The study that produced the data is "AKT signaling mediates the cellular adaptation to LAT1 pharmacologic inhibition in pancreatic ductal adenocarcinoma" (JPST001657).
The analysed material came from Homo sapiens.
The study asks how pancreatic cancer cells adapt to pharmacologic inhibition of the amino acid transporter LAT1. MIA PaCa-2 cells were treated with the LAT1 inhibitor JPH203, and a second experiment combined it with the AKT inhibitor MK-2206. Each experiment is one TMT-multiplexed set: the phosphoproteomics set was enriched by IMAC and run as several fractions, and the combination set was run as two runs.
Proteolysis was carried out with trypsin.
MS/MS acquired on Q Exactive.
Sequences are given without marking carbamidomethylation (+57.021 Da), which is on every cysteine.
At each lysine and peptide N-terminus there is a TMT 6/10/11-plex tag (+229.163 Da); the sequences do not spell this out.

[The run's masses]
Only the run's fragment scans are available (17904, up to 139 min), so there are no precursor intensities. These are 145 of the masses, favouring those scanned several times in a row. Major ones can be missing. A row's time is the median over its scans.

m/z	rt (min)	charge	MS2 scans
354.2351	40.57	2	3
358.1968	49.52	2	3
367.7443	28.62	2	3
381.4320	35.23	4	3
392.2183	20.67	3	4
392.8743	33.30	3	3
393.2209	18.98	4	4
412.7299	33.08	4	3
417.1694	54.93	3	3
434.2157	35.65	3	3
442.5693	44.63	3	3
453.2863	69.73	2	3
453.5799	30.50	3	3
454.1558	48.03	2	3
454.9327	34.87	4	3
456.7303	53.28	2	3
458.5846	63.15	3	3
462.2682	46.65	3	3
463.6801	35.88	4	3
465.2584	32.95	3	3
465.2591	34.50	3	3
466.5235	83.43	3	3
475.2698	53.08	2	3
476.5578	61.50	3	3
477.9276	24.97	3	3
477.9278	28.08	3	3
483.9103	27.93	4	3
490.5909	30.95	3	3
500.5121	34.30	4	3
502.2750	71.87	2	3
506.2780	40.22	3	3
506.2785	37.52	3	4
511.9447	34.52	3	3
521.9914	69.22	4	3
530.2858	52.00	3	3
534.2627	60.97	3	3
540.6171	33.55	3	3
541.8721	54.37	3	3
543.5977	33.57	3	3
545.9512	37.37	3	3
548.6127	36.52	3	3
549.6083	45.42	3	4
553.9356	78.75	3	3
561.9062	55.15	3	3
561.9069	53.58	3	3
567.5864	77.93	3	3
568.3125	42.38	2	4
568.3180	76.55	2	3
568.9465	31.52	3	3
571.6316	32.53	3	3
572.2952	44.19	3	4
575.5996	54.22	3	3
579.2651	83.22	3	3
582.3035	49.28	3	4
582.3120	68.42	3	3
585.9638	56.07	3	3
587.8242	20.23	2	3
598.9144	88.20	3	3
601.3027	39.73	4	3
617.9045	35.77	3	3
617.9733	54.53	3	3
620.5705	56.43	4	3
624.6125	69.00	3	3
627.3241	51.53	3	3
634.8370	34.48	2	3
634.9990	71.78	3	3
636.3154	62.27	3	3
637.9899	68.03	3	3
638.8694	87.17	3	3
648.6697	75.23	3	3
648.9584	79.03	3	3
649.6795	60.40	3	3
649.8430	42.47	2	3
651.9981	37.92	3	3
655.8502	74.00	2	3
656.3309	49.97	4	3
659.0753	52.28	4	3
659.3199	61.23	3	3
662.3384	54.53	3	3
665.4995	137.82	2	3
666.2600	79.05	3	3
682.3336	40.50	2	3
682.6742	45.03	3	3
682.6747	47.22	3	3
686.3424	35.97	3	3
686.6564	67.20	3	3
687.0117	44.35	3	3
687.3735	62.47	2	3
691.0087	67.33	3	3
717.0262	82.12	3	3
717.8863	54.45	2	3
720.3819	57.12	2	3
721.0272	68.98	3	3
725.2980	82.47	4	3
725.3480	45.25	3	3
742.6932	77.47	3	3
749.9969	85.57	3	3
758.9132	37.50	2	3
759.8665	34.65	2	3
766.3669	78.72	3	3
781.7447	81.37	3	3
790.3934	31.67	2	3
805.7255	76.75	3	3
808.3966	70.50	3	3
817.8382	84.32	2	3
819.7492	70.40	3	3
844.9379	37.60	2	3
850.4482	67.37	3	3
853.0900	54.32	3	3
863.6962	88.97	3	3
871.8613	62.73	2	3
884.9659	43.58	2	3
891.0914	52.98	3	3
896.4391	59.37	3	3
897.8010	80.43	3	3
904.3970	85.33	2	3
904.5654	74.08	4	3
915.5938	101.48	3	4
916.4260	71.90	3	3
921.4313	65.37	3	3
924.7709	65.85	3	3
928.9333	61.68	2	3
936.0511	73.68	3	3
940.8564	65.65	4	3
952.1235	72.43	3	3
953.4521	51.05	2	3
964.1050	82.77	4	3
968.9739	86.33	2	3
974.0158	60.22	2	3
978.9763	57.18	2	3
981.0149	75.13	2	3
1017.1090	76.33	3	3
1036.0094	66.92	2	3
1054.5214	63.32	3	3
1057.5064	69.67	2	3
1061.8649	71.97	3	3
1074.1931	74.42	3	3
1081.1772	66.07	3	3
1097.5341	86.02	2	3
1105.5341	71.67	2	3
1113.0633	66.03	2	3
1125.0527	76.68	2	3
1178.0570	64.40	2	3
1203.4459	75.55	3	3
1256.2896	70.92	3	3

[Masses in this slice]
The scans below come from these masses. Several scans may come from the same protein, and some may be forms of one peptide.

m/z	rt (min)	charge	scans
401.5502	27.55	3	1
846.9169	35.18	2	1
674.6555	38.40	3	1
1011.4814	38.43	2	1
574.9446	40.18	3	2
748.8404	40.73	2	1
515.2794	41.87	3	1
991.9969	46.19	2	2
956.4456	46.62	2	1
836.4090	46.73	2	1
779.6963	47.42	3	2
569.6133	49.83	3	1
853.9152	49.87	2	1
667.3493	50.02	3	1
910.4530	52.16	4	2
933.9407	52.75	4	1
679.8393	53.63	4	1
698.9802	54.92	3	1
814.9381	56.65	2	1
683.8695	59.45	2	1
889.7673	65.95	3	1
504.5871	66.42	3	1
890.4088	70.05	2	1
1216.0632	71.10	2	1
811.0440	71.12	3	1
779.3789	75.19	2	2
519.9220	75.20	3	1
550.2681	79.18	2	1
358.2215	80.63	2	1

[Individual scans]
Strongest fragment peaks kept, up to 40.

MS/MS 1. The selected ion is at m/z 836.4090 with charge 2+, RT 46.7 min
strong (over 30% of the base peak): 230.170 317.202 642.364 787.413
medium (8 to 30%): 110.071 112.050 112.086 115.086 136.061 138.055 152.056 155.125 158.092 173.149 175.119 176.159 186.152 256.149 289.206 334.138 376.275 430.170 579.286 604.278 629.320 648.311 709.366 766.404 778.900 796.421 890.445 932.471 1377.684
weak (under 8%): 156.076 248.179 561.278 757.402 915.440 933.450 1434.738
Fragment matches:
  175.119 y1
  579.286 y5
  317.202 b1
  642.364 b4
  158.092 y1-NH3
  561.278 y5-H2O
  648.311 y6-H3PO4
  932.471 y8-H3PO4
  629.320 y11-H3PO4²⁺
  289.206 a1
  787.413 prec-H3PO4²⁺
  112.086 R-NH3 immonium
  230.170 whole tag
Likeliest peptide: SPLDQRS[+79.9663]PYGSR
Match probability: 80%
Other candidates: SPLDQRSPYGS[+79.9663]R - 5%
Protein: Chromodomain-helicase-DNA-binding protein 1 (CHD1, O14646)

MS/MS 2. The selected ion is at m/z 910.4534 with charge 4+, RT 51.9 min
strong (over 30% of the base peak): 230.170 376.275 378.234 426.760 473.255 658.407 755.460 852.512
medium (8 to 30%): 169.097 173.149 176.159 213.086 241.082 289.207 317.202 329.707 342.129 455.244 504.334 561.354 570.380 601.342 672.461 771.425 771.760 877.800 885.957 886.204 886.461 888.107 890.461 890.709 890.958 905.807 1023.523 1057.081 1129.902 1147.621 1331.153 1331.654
Fragment matches:
  376.275 y1
  504.334 y2
  561.354 y3
  658.407 y4
  329.707 y4²⁺
  755.460 y5
  378.234 y5²⁺
  852.512 y6
  426.760 y6²⁺
  601.342 y16³⁺
  771.425 y20³⁺
  1023.523 y28³⁺
  317.202 b1
  1147.621 y20-H2O²⁺
  473.255 b3-H3PO4
  289.207 a1
  885.957 prec-H3PO4⁴⁺
  169.097 int PA
  230.170 whole tag
  771.760 y20³⁺ M+1
  886.204 prec-H3PO4⁴⁺ M+1
  886.461 prec-H3PO4⁴⁺ M+2
Likeliest peptide: SSS[+79.9663]PAGETEGDREPQARPGEGTAPLPPPGQK
Match probability: 70%
Other candidates: SS[+79.9663]SPAGETEGDREPQARPGEGTAPLPPPGQK - 20%
Protein: Death-inducer obliterator 1 (DIDO1, Q9BTC0)

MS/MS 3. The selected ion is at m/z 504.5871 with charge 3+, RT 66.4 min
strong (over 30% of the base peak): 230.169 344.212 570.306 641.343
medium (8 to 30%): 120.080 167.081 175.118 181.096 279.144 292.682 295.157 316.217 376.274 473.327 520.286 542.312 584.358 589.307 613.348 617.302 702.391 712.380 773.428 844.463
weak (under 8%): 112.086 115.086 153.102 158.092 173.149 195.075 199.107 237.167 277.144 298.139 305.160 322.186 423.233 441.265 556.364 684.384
Fragment matches:
  175.118 y1
  322.186 y2
  423.233 y3
  520.286 y4
  344.212 b1
  441.265 b2
  570.306 b3
  641.343 b4
  712.380 b5
  158.092 y1-NH3
  305.160 y2-NH3
  589.307 y5-H3PO4
  295.157 y5-H3PO4²⁺
  702.391 y6-H3PO4
  773.428 y7-H3PO4
  844.463 y8-H3PO4
  316.217 a1
  542.312 a3
  613.348 a4
  684.384 a5
  181.096 int PT-H2O
  199.107 int PT
  298.139 int PEA
  112.086 R-NH3 immonium
  120.080 F immonium
  230.169 whole tag
Likeliest peptide: NPEAALS[+79.9663]PTFR
Match probability: 99%
Protein: N(6)-adenosine-methyltransferase catalytic subunit METTL3 (METTL3, Q86U44)

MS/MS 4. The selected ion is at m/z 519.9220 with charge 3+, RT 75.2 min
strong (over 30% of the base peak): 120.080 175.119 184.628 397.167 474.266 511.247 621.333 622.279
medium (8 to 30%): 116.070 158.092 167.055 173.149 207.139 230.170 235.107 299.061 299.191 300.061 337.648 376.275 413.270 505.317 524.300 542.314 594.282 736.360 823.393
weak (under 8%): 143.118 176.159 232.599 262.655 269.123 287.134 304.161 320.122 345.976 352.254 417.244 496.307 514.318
Fragment matches:
  175.119 y1
  304.161 y2
  417.244 y3
  474.266 y4
  621.333 y5
  736.360 y6
  823.393 y7
  397.167 b1
  622.279 b3
  158.092 y1-NH3
  287.134 y2-NH3
  524.300 b3-H3PO4
  594.282 a3
  320.122 int DFG
  120.080 F immonium
  230.170 whole tag
Likeliest peptide: S[+79.9663]PQLSDFGLER
Match probability: 99%
Protein: Spindle and kinetochore-associated protein 3 (SKA3, Q8IX90)

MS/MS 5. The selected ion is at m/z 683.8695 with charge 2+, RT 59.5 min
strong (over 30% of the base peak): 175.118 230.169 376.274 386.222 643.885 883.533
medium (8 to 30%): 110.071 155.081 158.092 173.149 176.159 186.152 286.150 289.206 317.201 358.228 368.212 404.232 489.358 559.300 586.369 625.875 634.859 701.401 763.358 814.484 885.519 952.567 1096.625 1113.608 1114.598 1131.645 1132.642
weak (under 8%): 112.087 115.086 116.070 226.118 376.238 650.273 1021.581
Fragment matches:
  175.118 y1
  586.369 y5
  883.533 y8
  317.201 b1
  158.092 y1-NH3
  286.150 y2-NH3
  952.567 y9-H3PO4
  386.222 b2-H3PO4
  650.273 b4-H2O
  763.358 b5-H2O
  289.206 a1
  112.087 R-NH3 immonium
  230.169 whole tag
Likeliest peptide: SS[+79.9663]PSILAVQR
Match probability: 90%
Protein: Chromodomain-helicase-DNA-binding protein 1 (CHD1, O14646)

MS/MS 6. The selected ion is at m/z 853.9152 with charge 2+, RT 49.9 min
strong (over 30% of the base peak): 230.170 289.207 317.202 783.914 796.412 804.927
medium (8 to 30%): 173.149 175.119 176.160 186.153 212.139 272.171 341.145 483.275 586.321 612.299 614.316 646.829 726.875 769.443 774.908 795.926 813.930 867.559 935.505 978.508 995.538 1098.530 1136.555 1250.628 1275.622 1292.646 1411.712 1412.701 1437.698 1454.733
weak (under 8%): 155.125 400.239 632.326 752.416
Fragment matches:
  175.119 y1
  272.171 y2
  769.443 y6
  995.538 y8
  317.202 b1
  752.416 y6-NH3
  978.508 y8-NH3
  1292.646 y11-H3PO4
  646.829 y11-H3PO4²⁺
  483.275 b3-H3PO4
  614.316 b4-H3PO4
  289.207 a1
  804.927 prec-H3PO4²⁺
  341.145 int PEN
  230.170 whole tag
Likeliest peptide: SPS[+79.9663]MPENLNRPR
Match probability: 99%
Protein: M-phase inducer phosphatase 3 (CDC25C, P30307)

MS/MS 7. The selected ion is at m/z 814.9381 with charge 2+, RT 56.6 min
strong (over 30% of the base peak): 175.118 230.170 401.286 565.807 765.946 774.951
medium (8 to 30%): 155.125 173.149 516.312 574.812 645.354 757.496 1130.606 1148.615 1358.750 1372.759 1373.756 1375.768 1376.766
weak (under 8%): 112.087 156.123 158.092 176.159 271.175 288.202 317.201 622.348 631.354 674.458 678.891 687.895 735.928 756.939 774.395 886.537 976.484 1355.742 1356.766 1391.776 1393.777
Fragment matches:
  175.118 y1
  288.202 y2
  401.286 y3
  516.312 y4
  645.354 y5
  774.395 y6
  317.201 b1
  674.458 b2
  158.092 y1-NH3
  271.175 y2-NH3
  757.496 b3-H3PO4
  886.537 b4-H3PO4
  1130.606 b6-H3PO4
  565.807 b6-H3PO4²⁺
  622.348 b7-H3PO4²⁺
  1356.766 b8-H3PO4
  678.891 b8-H3PO4²⁺
  765.946 prec-H3PO4²⁺
  112.087 R-NH3 immonium
  230.170 whole tag
Likeliest peptide: SKT[+79.9663]EEDILR
Match probability: 99%
Protein: AP-1 complex-associated regulatory protein (AP1AR, Q63HQ0)

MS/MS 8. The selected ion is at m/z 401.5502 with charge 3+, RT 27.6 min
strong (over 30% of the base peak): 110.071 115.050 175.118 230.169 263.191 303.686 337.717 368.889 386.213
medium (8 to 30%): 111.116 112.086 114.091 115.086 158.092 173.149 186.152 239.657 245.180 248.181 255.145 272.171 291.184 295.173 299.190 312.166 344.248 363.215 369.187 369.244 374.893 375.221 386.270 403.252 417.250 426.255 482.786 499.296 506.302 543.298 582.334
Fragment matches:
  175.118 y1
  272.171 y2
  386.213 y4
  499.296 y5
  386.270 b1
  158.092 y1-NH3
  255.145 y2-NH3
  312.166 y3-NH3
  369.187 y4-NH3
  582.334 y6-H3PO4
  506.302 b2-NH3
  303.686 b3-H3PO4²⁺
  417.250 b6-H3PO4²⁺
  368.889 prec-H3PO4³⁺
  115.050 int GG
  110.071 H immonium
  112.086 R-NH3 immonium
  230.169 whole tag
Likeliest peptide: RHT[+79.9663]LGGPR
Match probability: 99%
Protein: Sickle tail protein homolog (KIAA1217, Q5T5P2)

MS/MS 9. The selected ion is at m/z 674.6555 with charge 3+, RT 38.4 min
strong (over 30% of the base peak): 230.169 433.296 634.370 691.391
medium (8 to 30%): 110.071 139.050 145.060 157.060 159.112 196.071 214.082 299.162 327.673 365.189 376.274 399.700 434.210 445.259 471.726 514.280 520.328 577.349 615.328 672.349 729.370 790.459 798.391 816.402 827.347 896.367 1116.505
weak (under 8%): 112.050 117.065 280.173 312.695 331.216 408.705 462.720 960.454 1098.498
Fragment matches:
  376.274 y1
  433.296 y2
  520.328 y3
  577.349 y4
  634.370 y5
  691.391 y6
  790.459 y7
  331.216 b1
  445.259 b2
  827.347 b6
  280.173 y4-H2O²⁺
  514.280 b3-H3PO4
  615.328 b4-H3PO4
  672.349 b5-H3PO4
  729.370 b6-H3PO4
  816.402 b7-H3PO4
  896.367 b7-H2O
  960.454 b9-H3PO4
  117.065 int GS-CO
  145.060 int GS
  230.169 whole tag
Likeliest peptide: TNS[+79.9663]TGGSSGSSVGGGSGK
Match probability: 85%
Other candidates: TNST[+79.9663]GGSSGSSVGGGSGK - 15%
Protein: ELKS/Rab6-interacting/CAST family member 1 (ERC1, Q8IUD2)

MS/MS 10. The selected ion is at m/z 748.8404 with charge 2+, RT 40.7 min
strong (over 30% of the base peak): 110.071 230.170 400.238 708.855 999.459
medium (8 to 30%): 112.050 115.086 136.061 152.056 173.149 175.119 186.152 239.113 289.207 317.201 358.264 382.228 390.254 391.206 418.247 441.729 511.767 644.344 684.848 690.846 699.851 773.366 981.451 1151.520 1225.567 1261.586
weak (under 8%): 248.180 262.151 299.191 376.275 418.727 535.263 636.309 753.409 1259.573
Fragment matches:
  175.119 y1
  262.151 y2
  535.263 y4
  636.309 y5
  773.366 y6
  999.459 y8
  317.201 b1
  981.451 y8-H2O
  400.238 b2-H3PO4
  289.207 a1
  699.851 prec-H3PO4²⁺
  239.113 int HT
  110.071 H immonium
  230.170 whole tag
Likeliest peptide: ST[+79.9663]PEHTWSSR
Match probability: 95%
Protein: Chromodomain-helicase-DNA-binding protein 1 (CHD1, O14646)

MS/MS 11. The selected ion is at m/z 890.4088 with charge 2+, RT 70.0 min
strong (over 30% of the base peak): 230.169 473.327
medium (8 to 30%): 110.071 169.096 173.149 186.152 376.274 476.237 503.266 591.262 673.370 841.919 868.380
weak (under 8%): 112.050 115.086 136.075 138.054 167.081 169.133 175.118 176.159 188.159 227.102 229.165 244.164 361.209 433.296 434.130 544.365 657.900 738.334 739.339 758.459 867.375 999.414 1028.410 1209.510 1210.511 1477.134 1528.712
Fragment matches:
  376.274 y1
  473.327 y2
  361.209 b1
  476.237 b2
  591.262 b3
  738.334 b4
  867.375 b5
  1209.510 b8-H3PO4
  230.169 whole tag
Likeliest peptide: MDDFECVT[+79.9663]PK
Match probability: 99%
Protein: Spindle and kinetochore-associated protein 3 (SKA3, Q8IX90)

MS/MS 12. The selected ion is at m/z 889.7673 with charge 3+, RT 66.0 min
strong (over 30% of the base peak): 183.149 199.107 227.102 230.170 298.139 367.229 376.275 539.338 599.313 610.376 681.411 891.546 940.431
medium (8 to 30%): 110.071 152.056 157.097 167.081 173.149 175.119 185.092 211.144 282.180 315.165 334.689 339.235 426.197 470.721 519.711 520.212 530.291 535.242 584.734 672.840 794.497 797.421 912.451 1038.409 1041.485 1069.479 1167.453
Fragment matches:
  376.275 y1
  539.338 y2
  610.376 y3
  681.411 y4
  794.497 y5
  891.546 y6
  367.229 b1
  530.291 b2
  1038.409 b6
  519.711 b6²⁺
  1167.453 b7
  599.313 b3-H3PO4
  940.431 b6-H3PO4
  470.721 b6-H3PO4²⁺
  535.242 b7-H3PO4²⁺
  339.235 a1
  157.097 int PS-CO
  167.081 int PS-H2O
  183.149 int PI-CO
  185.092 int PS
  199.107 int PE-CO
  211.144 int PI
  227.102 int PE
  282.180 int PIA
  298.139 int PEA
  426.197 int PEAQ
  110.071 H immonium
  230.170 whole tag
  520.212 b6²⁺ M+1
Likeliest peptide: HYS[+79.9663]PEDEPSPEAQPIAAYK
Match probability: 99%
Protein: Uncharacterized protein FLJ45252 (Q6ZSR9)

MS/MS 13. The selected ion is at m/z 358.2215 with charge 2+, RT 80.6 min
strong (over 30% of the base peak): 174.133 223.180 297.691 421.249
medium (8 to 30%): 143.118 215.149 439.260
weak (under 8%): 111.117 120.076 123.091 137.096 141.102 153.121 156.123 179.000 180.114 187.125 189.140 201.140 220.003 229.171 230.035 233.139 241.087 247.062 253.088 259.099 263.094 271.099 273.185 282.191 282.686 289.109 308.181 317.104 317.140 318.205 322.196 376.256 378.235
Fragment matches: none
Likeliest peptide: no peptide assigned

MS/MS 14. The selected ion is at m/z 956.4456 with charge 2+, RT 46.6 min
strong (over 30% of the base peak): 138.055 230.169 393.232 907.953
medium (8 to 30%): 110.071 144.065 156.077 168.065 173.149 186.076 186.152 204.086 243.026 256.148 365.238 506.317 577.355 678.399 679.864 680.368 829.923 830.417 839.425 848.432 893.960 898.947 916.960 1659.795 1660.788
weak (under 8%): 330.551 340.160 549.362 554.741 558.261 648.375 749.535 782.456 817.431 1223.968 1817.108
Fragment matches:
  156.077 y1
  393.232 b1
  506.317 b2
  577.355 b3
  678.399 b4
  679.864 b10²⁺
  829.923 b14-H3PO4²⁺
  365.238 a1
  549.362 a3
  110.071 H immonium
  230.169 whole tag
Likeliest peptide: YLATSQPRPDSSGS[+79.9663]H
Match probability: 30%
Other candidates: YLATSQPRPDS[+79.9663]SGSH - 30%; YLATSQPRPDSS[+79.9663]GSH - 25%; other - 15%
Protein: Protein tweety homolog 3 (TTYH3, Q9C0H2)

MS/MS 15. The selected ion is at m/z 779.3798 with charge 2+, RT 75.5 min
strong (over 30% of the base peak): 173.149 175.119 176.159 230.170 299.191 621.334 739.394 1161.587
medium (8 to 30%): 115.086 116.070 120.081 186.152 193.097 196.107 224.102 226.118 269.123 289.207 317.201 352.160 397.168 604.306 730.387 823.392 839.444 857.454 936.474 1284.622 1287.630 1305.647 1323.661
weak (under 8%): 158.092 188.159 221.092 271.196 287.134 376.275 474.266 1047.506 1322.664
The same neutral mass as scan 4, in a different charge state and at about the same time. Recurring here: scan 4's b1, y1, y4, y5 and y7.
Fragment matches:
  175.119 y1
  474.266 y4
  621.334 y5
  823.392 y7
  936.474 y8
  1161.587 y10
  397.168 b1
  158.092 y1-NH3
  287.134 y2-NH3
  604.306 y5-NH3
  1047.506 y9-NH3
  839.444 b6-H3PO4
  730.387 prec-H3PO4²⁺
  120.081 F immonium
  230.170 whole tag
Likeliest peptide: S[+79.9663]PQLSDFGLER
Match probability: 99%
Protein: Spindle and kinetochore-associated protein 3 (SKA3, Q8IX90)

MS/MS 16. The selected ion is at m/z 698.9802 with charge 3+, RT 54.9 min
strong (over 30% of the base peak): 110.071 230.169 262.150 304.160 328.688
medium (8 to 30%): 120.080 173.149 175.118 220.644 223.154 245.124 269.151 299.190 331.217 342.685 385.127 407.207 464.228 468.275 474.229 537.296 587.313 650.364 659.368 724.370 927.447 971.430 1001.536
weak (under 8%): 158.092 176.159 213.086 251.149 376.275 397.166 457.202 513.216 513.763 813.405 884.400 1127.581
Fragment matches:
  175.118 y1
  262.150 y2
  474.229 y4
  587.313 y5
  724.370 y6
  884.400 y7
  971.430 y8
  331.217 b1
  468.275 b2
  513.216 b6²⁺
  158.092 y1-NH3
  245.124 y2-NH3
  457.202 y4-NH3
  537.296 b3-H3PO4
  269.151 b3-H3PO4²⁺
  342.685 b4-H3PO4²⁺
  813.405 b5-H3PO4
  407.207 b5-H3PO4²⁺
  927.447 b6-H3PO4
  464.228 b6-H3PO4²⁺
  513.763 b7-H3PO4²⁺
  213.086 int PD
  223.154 int HL-CO
  251.149 int HL
  385.127 int SCH
  110.071 H immonium
  120.080 F immonium
  230.169 whole tag
Likeliest peptide: THS[+79.9663]FENVSCHLPDSR
Match probability: 99%
Protein: DENN domain-containing protein 4C (DENND4C, Q5VZ89)

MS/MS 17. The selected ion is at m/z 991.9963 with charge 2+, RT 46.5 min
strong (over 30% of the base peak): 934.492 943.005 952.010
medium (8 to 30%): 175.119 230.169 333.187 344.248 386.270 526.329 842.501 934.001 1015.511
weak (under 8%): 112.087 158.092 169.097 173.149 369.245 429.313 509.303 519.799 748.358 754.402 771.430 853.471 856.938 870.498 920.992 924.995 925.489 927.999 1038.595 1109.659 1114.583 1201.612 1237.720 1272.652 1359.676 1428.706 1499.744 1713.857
Fragment matches:
  175.119 y1
  333.187 y3
  748.358 y8
  1015.511 y11
  1114.583 y12
  1201.612 y13
  1272.652 y14
  1359.676 y15
  386.270 b1
  158.092 y1-NH3
  1428.706 y16-H3PO4
  1499.744 y17-H3PO4
  526.329 b3-H3PO4
  771.430 b6-H3PO4
  870.498 b7-H3PO4
  1038.595 b9-H3PO4
  519.799 b9-H3PO4²⁺
  429.313 a2
  943.005 prec-H3PO4²⁺
  169.097 int PA
  112.087 R-NH3 immonium
  230.169 whole tag
Likeliest peptide: RAS[+79.9663]SASVPAVGASAEGTR
Match probability: 95%
Protein: Pantothenate kinase 2, mitochondrial (PANK2, Q9BZ23)

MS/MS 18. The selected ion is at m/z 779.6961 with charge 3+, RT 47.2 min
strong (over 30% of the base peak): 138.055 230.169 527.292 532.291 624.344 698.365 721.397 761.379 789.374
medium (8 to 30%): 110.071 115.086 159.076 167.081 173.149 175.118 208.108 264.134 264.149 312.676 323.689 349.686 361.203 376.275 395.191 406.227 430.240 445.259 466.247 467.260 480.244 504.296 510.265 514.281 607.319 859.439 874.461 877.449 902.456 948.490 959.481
Fragment matches:
  175.118 y1
  430.240 y4
  527.292 y5
  264.149 y5²⁺
  624.344 y6
  312.676 y6²⁺
  721.397 y7
  361.203 y7²⁺
  445.259 b3
  532.291 b4
  789.374 b6
  902.456 b7
  959.481 b8
  510.265 y5-NH3
  607.319 y6-NH3
  877.449 y9-H3PO4
  948.490 y10-H3PO4
  514.281 b4-H2O
  504.296 a4
  761.379 a6
  874.461 a7
  159.076 int SA
  230.169 whole tag
Likeliest peptide: AGSSPCLGSSSAASS[+79.9663]PPPPASR
Match probability: 85%
Other candidates: AGSSPCLGSSSAAS[+79.9663]SPPPPASR - 15%
Protein: Helicase SRCAP (SRCAP, Q6ZRS2)

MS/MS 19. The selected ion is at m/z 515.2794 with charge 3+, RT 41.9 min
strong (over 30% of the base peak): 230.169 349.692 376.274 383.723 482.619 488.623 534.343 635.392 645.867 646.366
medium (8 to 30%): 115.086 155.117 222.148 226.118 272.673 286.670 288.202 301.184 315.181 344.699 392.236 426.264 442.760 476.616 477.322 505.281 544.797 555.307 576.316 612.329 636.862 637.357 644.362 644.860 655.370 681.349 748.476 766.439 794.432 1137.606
Fragment matches:
  376.274 y1
  477.322 y2
  534.343 y3
  635.392 y4
  748.476 y5
  222.148 b2²⁺
  286.670 b3²⁺
  315.181 b4²⁺
  426.264 b2-NH3
  555.307 b3-NH3
  612.329 b4-NH3
  349.692 b5-H3PO4²⁺
  482.619 prec-H3PO4³⁺
  230.169 whole tag
Likeliest peptide: GREGS[+79.9663]LTGTK
Match probability: 99%
Protein: Brefeldin A-inhibited guanine nucleotide-exchange protein 1 (ARFGEF1, Q9Y6D6)

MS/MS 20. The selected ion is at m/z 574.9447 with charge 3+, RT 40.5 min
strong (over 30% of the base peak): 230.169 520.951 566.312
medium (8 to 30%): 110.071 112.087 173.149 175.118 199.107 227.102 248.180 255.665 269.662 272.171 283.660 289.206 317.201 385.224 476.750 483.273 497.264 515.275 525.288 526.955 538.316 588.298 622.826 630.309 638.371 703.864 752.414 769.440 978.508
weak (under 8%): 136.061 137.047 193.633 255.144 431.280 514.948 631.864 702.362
Against scan 6, the neutral mass is about 16.00 Da heavier. The peaks in common include that scan's b1, y1, y2 and y6.
Fragment matches:
  175.118 y1
  272.171 y2
  769.440 y6
  385.224 y6²⁺
  317.201 b1
  255.144 y2-NH3
  525.288 y4-NH3
  638.371 y5-NH3
  752.414 y6-NH3
  978.508 y8-NH3
  483.273 b3-H3PO4
  630.309 b4-H3PO4
  289.206 a1
  112.087 R-NH3 immonium
  230.169 whole tag
Likeliest peptide: SPS[+79.9663]M[+15.9949]PENLNRPR
Match probability: 90%
Other candidates: S[+79.9663]PSM[+15.9949]PENLNRPR - 10%
Protein: M-phase inducer phosphatase 3 (CDC25C, P30307)

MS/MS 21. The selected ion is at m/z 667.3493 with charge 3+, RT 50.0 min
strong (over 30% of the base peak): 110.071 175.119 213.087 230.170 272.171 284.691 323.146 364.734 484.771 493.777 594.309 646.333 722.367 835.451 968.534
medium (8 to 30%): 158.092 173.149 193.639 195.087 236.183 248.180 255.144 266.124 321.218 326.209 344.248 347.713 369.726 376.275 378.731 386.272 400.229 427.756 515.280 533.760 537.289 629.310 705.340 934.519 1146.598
Fragment matches:
  175.119 y1
  272.171 y2
  400.229 y3
  537.289 y4
  594.309 y5
  722.367 y6
  835.451 y7
  934.519 y8
  1146.598 y10
  386.272 b1
  193.639 b1²⁺
  533.760 b7²⁺
  158.092 y1-NH3
  255.144 y2-NH3
  705.340 y6-NH3
  284.691 b3-H3PO4²⁺
  378.731 b5-H3PO4²⁺
  968.534 b7-H3PO4
  484.771 b7-H3PO4²⁺
  195.087 int GH
  213.087 int PD
  266.124 int HQ
  323.146 int QGH
  110.071 H immonium
  230.170 whole tag
Likeliest peptide: RLS[+79.9663]TSPDVIQGHQPR
Match probability: 95%
Protein: Ubiquitin-conjugating enzyme E2 J1 (UBE2J1, Q9Y385)

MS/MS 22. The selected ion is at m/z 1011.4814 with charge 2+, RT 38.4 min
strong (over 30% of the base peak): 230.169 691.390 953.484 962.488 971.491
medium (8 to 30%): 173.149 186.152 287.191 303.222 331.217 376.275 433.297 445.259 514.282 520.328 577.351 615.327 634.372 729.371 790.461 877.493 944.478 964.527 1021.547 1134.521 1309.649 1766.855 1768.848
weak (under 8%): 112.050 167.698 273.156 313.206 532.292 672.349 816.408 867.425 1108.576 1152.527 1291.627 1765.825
The same neutral mass as scan 9, in a different charge state and at about the same time. A modification may sit on another residue here, which would move the fragments between the two sites. The peaks in common include that scan's b2, y1, y2, y3, y4, y5, y6 and y7.
Fragment matches:
  376.275 y1
  433.297 y2
  520.328 y3
  577.351 y4
  634.372 y5
  691.390 y6
  790.461 y7
  877.493 y8
  964.527 y9
  1021.547 y10
  1108.576 y11
  1309.649 y14
  331.217 b1
  445.259 b2
  532.292 b3
  514.282 b3-H2O
  615.327 b4-H3PO4
  672.349 b5-H3PO4
  729.371 b6-H3PO4
  816.408 b7-H3PO4
  1134.521 b11-H3PO4
  303.222 a1
  962.488 prec-H3PO4²⁺
  230.169 whole tag
Likeliest peptide: TNST[+79.9663]GGSSGSSVGGGSGK
Match probability: 80%
Other candidates: TNS[+79.9663]TGGSSGSSVGGGSGK - 15%
Protein: ELKS/Rab6-interacting/CAST family member 1 (ERC1, Q8IUD2)

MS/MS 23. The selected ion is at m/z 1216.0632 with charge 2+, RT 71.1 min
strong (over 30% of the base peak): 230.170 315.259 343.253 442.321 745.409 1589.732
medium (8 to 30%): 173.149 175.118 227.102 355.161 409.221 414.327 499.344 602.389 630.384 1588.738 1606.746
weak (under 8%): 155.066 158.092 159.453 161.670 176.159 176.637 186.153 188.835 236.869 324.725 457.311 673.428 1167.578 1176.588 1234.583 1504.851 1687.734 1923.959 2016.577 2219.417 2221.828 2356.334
Fragment matches:
  175.118 y1
  409.221 y3
  343.253 b1
  442.321 b2
  499.344 b3
  630.384 b4
  745.409 b5
  158.092 y1-NH3
  1234.583 y11-H3PO4
  1588.738 y14-H3PO4
  315.259 a1
  414.327 a2
  602.389 a4
  227.102 int PE
  355.161 int PEQ
  230.170 whole tag
Likeliest peptide: LVGMDPEQAS[+79.9663]VTNQNEYAR
Match probability: 55%
Other candidates: LVGMDPEQASVT[+79.9663]NQNEYAR - 35%
Protein: Palmitoyltransferase ZDHHC20 (ZDHHC20, Q5W0Z9)

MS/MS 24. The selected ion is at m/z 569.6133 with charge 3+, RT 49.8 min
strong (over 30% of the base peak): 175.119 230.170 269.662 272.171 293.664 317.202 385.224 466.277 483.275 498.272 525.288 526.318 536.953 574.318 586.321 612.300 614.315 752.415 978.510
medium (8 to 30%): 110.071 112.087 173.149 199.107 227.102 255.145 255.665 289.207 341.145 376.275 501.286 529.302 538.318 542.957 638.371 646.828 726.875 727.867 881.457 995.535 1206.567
The same neutral mass as scan 6, in a different charge state and at about the same time. Shared peaks include scan 6's b1, y1, y2 and y8.
Fragment matches:
  175.119 y1
  272.171 y2
  385.224 y6²⁺
  995.535 y8
  498.272 y8²⁺
  317.202 b1
  255.145 y2-NH3
  525.288 y4-NH3
  638.371 y5-NH3
  752.415 y6-NH3
  881.457 y7-NH3
  978.510 y8-NH3
  646.828 y11-H3PO4²⁺
  483.275 b3-H3PO4
  614.315 b4-H3PO4
  289.207 a1
  536.953 prec-H3PO4³⁺
  199.107 int PE-CO
  227.102 int PE
  341.145 int PEN
  112.087 R-NH3 immonium
  230.170 whole tag
Likeliest peptide: SPS[+79.9663]MPENLNRPR
Match probability: 98%
Protein: M-phase inducer phosphatase 3 (CDC25C, P30307)

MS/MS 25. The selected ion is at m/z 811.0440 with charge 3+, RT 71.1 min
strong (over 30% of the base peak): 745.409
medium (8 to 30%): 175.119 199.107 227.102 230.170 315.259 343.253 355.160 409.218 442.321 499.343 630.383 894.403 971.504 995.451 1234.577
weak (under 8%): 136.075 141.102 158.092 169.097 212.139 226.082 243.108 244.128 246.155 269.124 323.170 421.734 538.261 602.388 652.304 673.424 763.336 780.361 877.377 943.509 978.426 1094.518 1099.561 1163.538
Fragment matches:
  175.119 y1
  246.155 y2
  409.218 y3
  538.261 y4
  652.304 y5
  780.361 y6
  894.403 y7
  995.451 y8
  1094.518 y9
  343.253 b1
  442.321 b2
  499.343 b3
  630.383 b4
  745.409 b5
  971.504 b7
  1099.561 b8
  158.092 y1-NH3
  763.336 y6-NH3
  877.377 y7-NH3
  978.426 y8-NH3
  1163.538 y10-H3PO4
  1234.577 y11-H3PO4
  315.259 a1
  602.388 a4
  943.509 a7
  199.107 int PE-CO
  227.102 int PE
  243.108 int NQ
  355.160 int PEQ
  136.075 Y immonium
  230.170 whole tag
Likeliest peptide: LVGMDPEQAS[+79.9663]VTNQNEYAR
Match probability: 99%
Protein: Palmitoyltransferase ZDHHC20 (ZDHHC20, Q5W0Z9)

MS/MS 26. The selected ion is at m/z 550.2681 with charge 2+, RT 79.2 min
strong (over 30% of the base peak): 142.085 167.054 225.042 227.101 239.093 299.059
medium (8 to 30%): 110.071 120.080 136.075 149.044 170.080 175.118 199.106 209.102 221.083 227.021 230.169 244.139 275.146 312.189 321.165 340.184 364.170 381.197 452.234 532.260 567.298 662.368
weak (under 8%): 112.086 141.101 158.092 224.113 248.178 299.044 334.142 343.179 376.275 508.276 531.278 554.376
Fragment matches: none
Likeliest peptide: no reliable match

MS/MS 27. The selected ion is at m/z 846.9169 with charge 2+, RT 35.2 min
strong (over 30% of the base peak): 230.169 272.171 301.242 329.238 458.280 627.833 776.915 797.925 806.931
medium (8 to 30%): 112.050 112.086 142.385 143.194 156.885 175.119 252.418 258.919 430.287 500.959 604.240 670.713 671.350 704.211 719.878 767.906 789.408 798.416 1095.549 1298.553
Fragment matches:
  175.119 y1
  272.171 y2
  329.238 b1
  458.280 b2
  627.833 b10²⁺
  301.242 a1
  430.287 a2
  797.925 prec-H3PO4²⁺
  112.086 R-NH3 immonium
  230.169 whole tag
Likeliest peptide: VEPSSQSPGRS[+79.9663]PR
Match probability: 75%
Other candidates: VEPSSQS[+79.9663]PGRSPR - 10%; other - 15%
Protein: ELKS/Rab6-interacting/CAST family member 1 (ERC1, Q8IUD2)

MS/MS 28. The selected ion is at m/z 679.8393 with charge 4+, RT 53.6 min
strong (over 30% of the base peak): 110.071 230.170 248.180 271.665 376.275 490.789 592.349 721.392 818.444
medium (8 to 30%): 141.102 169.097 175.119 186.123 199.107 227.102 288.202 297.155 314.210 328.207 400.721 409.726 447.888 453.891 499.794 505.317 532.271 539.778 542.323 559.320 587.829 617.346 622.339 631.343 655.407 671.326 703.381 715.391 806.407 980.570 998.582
Fragment matches:
  376.275 y1
  505.317 y2
  592.349 y3
  721.392 y4
  818.444 y5
  409.726 y5²⁺
  539.778 b7²⁺
  453.891 b10³⁺
  703.381 y4-H2O
  400.721 y5-H2O²⁺
  542.323 b3-H3PO4
  271.665 b3-H3PO4²⁺
  655.407 b4-H3PO4
  328.207 b4-H3PO4²⁺
  980.570 b7-H3PO4
  490.789 b7-H3PO4²⁺
  559.320 b8-H3PO4²⁺
  587.829 b9-H3PO4²⁺
  631.343 b10-H3PO4²⁺
  671.326 b10-H2O²⁺
  715.391 b12-H3PO4²⁺
  141.102 int PA-CO
  169.097 int PA
  199.107 int PE-CO
  227.102 int PE
  297.155 int PAQ
  110.071 H immonium
  230.170 whole tag
Likeliest peptide: RSS[+79.9663]LPLDHGSPAQENPESEK
Match probability: 65%
Other candidates: RS[+79.9663]SLPLDHGSPAQENPESEK - 35%
Protein: DENN domain-containing protein 4C (DENND4C, Q5VZ89)

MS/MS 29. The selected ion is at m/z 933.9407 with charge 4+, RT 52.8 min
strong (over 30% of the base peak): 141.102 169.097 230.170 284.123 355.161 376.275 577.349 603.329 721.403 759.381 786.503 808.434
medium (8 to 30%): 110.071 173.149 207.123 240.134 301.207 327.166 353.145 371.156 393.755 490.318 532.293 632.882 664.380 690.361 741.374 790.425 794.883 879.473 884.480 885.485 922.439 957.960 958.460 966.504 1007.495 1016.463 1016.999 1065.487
Fragment matches:
  376.275 y1
  490.318 y2
  577.349 y3
  664.380 y4
  721.403 y5
  808.434 y6
  879.473 y7
  966.504 y8
  301.207 b1
  532.293 b4
  603.329 b5
  690.361 b6
  1065.487 b21²⁺
  790.425 y6-H2O
  957.960 y19-NH3²⁺
  759.381 b7-H3PO4
  141.102 int PA-CO
  169.097 int PA
  240.134 int PAA
  284.123 int ADP
  327.166 int PSAA
  355.161 int PAAD
  371.156 int PADS
  110.071 H immonium
  230.170 whole tag
  958.460 y19-NH3²⁺ M+1
Likeliest peptide: AGSSASS[+79.9663]PPSASSSPHPSAAVPAADPADSASGSSNK
Match probability: 70%
Other candidates: AGSSASSPPSASSS[+79.9663]PHPSAAVPAADPADSASGSSNK - 10%; other - 20%
Protein: Terminal nucleotidyltransferase 4B (TENT4B, Q8NDF8), if the peptide is right

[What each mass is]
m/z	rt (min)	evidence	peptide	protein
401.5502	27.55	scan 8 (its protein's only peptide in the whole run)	RHT[+79.9663]LGGPR	KIAA1217 (rests on one peptide)
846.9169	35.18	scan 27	VEPSSQSPGRS[+79.9663]PR (site uncertain)	ERC1
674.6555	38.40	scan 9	TNS[+79.9663]TGGSSGSSVGGGSGK (site uncertain)	ERC1
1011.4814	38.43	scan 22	TNST[+79.9663]GGSSGSSVGGGSGK (site uncertain)	ERC1
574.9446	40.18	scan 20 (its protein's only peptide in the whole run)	SPS[+79.9663]M[+15.9949]PENLNRPR (site uncertain)	CDC25C (rests on one peptide)
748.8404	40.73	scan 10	ST[+79.9663]PEHTWSSR	CHD1
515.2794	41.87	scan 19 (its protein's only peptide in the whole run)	GREGS[+79.9663]LTGTK	ARFGEF1 (rests on one peptide)
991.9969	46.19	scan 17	RAS[+79.9663]SASVPAVGASAEGTR	PANK2
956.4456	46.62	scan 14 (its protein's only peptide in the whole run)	YLATSQPRPDSSGS[+79.9663]H (site uncertain)	TTYH3 (rests on one peptide)
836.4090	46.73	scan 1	SPLDQRS[+79.9663]PYGSR (site uncertain)	CHD1
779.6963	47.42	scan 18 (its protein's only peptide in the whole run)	AGSSPCLGSSSAASS[+79.9663]PPPPASR (site uncertain)	SRCAP (rests on one peptide)
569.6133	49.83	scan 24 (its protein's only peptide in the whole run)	SPS[+79.9663]MPENLNRPR	CDC25C (rests on one peptide)
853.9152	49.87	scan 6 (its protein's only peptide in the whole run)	SPS[+79.9663]MPENLNRPR	CDC25C (rests on one peptide)
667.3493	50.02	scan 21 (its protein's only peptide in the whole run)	RLS[+79.9663]TSPDVIQGHQPR	UBE2J1 (rests on one peptide)
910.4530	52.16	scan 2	SSS[+79.9663]PAGETEGDREPQARPGEGTAPLPPPGQK (site uncertain)	DIDO1
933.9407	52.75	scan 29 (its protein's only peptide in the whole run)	AGSSASS[+79.9663]PPSASSSPHPSAAVPAADPADSASGSSNK (uncertain)	TENT4B, if the peptide is right (rests on one peptide)
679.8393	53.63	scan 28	RSS[+79.9663]LPLDHGSPAQENPESEK (site uncertain)	DENND4C
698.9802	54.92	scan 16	THS[+79.9663]FENVSCHLPDSR	DENND4C
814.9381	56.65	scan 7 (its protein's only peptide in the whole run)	SKT[+79.9663]EEDILR	AP1AR (rests on one peptide)
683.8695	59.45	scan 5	SS[+79.9663]PSILAVQR	CHD1
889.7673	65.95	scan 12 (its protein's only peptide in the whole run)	HYS[+79.9663]PEDEPSPEAQPIAAYK	Uncharacterized protein FLJ45252 (Q6ZSR9) (rests on one peptide)
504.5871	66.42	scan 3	NPEAALS[+79.9663]PTFR	METTL3
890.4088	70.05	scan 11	MDDFECVT[+79.9663]PK	SKA3
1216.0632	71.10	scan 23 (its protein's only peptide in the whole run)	LVGMDPEQAS[+79.9663]VTNQNEYAR (site uncertain)	ZDHHC20 (rests on one peptide)
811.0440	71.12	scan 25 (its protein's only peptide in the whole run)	LVGMDPEQAS[+79.9663]VTNQNEYAR	ZDHHC20 (rests on one peptide)
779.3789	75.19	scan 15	S[+79.9663]PQLSDFGLER	SKA3
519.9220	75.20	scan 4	S[+79.9663]PQLSDFGLER	SKA3
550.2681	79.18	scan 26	unknown	-
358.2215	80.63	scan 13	unknown	-

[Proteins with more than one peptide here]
- Scans 1, 5 and 10: 3 peptides of Chromodomain-helicase-DNA-binding protein 1 (CHD1, O14646). These scans cover residues 89-98, 1677-1688 and 1699-1708 of its 1710 residues.
- Scans 4, 11 and 15: 2 peptides of Spindle and kinetochore-associated protein 3 (SKA3, Q8IX90). These scans cover residues 155-165 and 210-219 of its 412 residues.
- Scans 9, 22 and 27: 2 peptides of ELKS/Rab6-interacting/CAST family member 1 (ERC1, Q8IUD2). These scans cover residues 11-23 and 35-52 of its 1116 residues.
- Scans 16 and 28: 2 peptides of DENN domain-containing protein 4C (DENND4C, Q5VZ89). These scans cover residues 1097-1111 and 1276-1295 of its 1909 residues.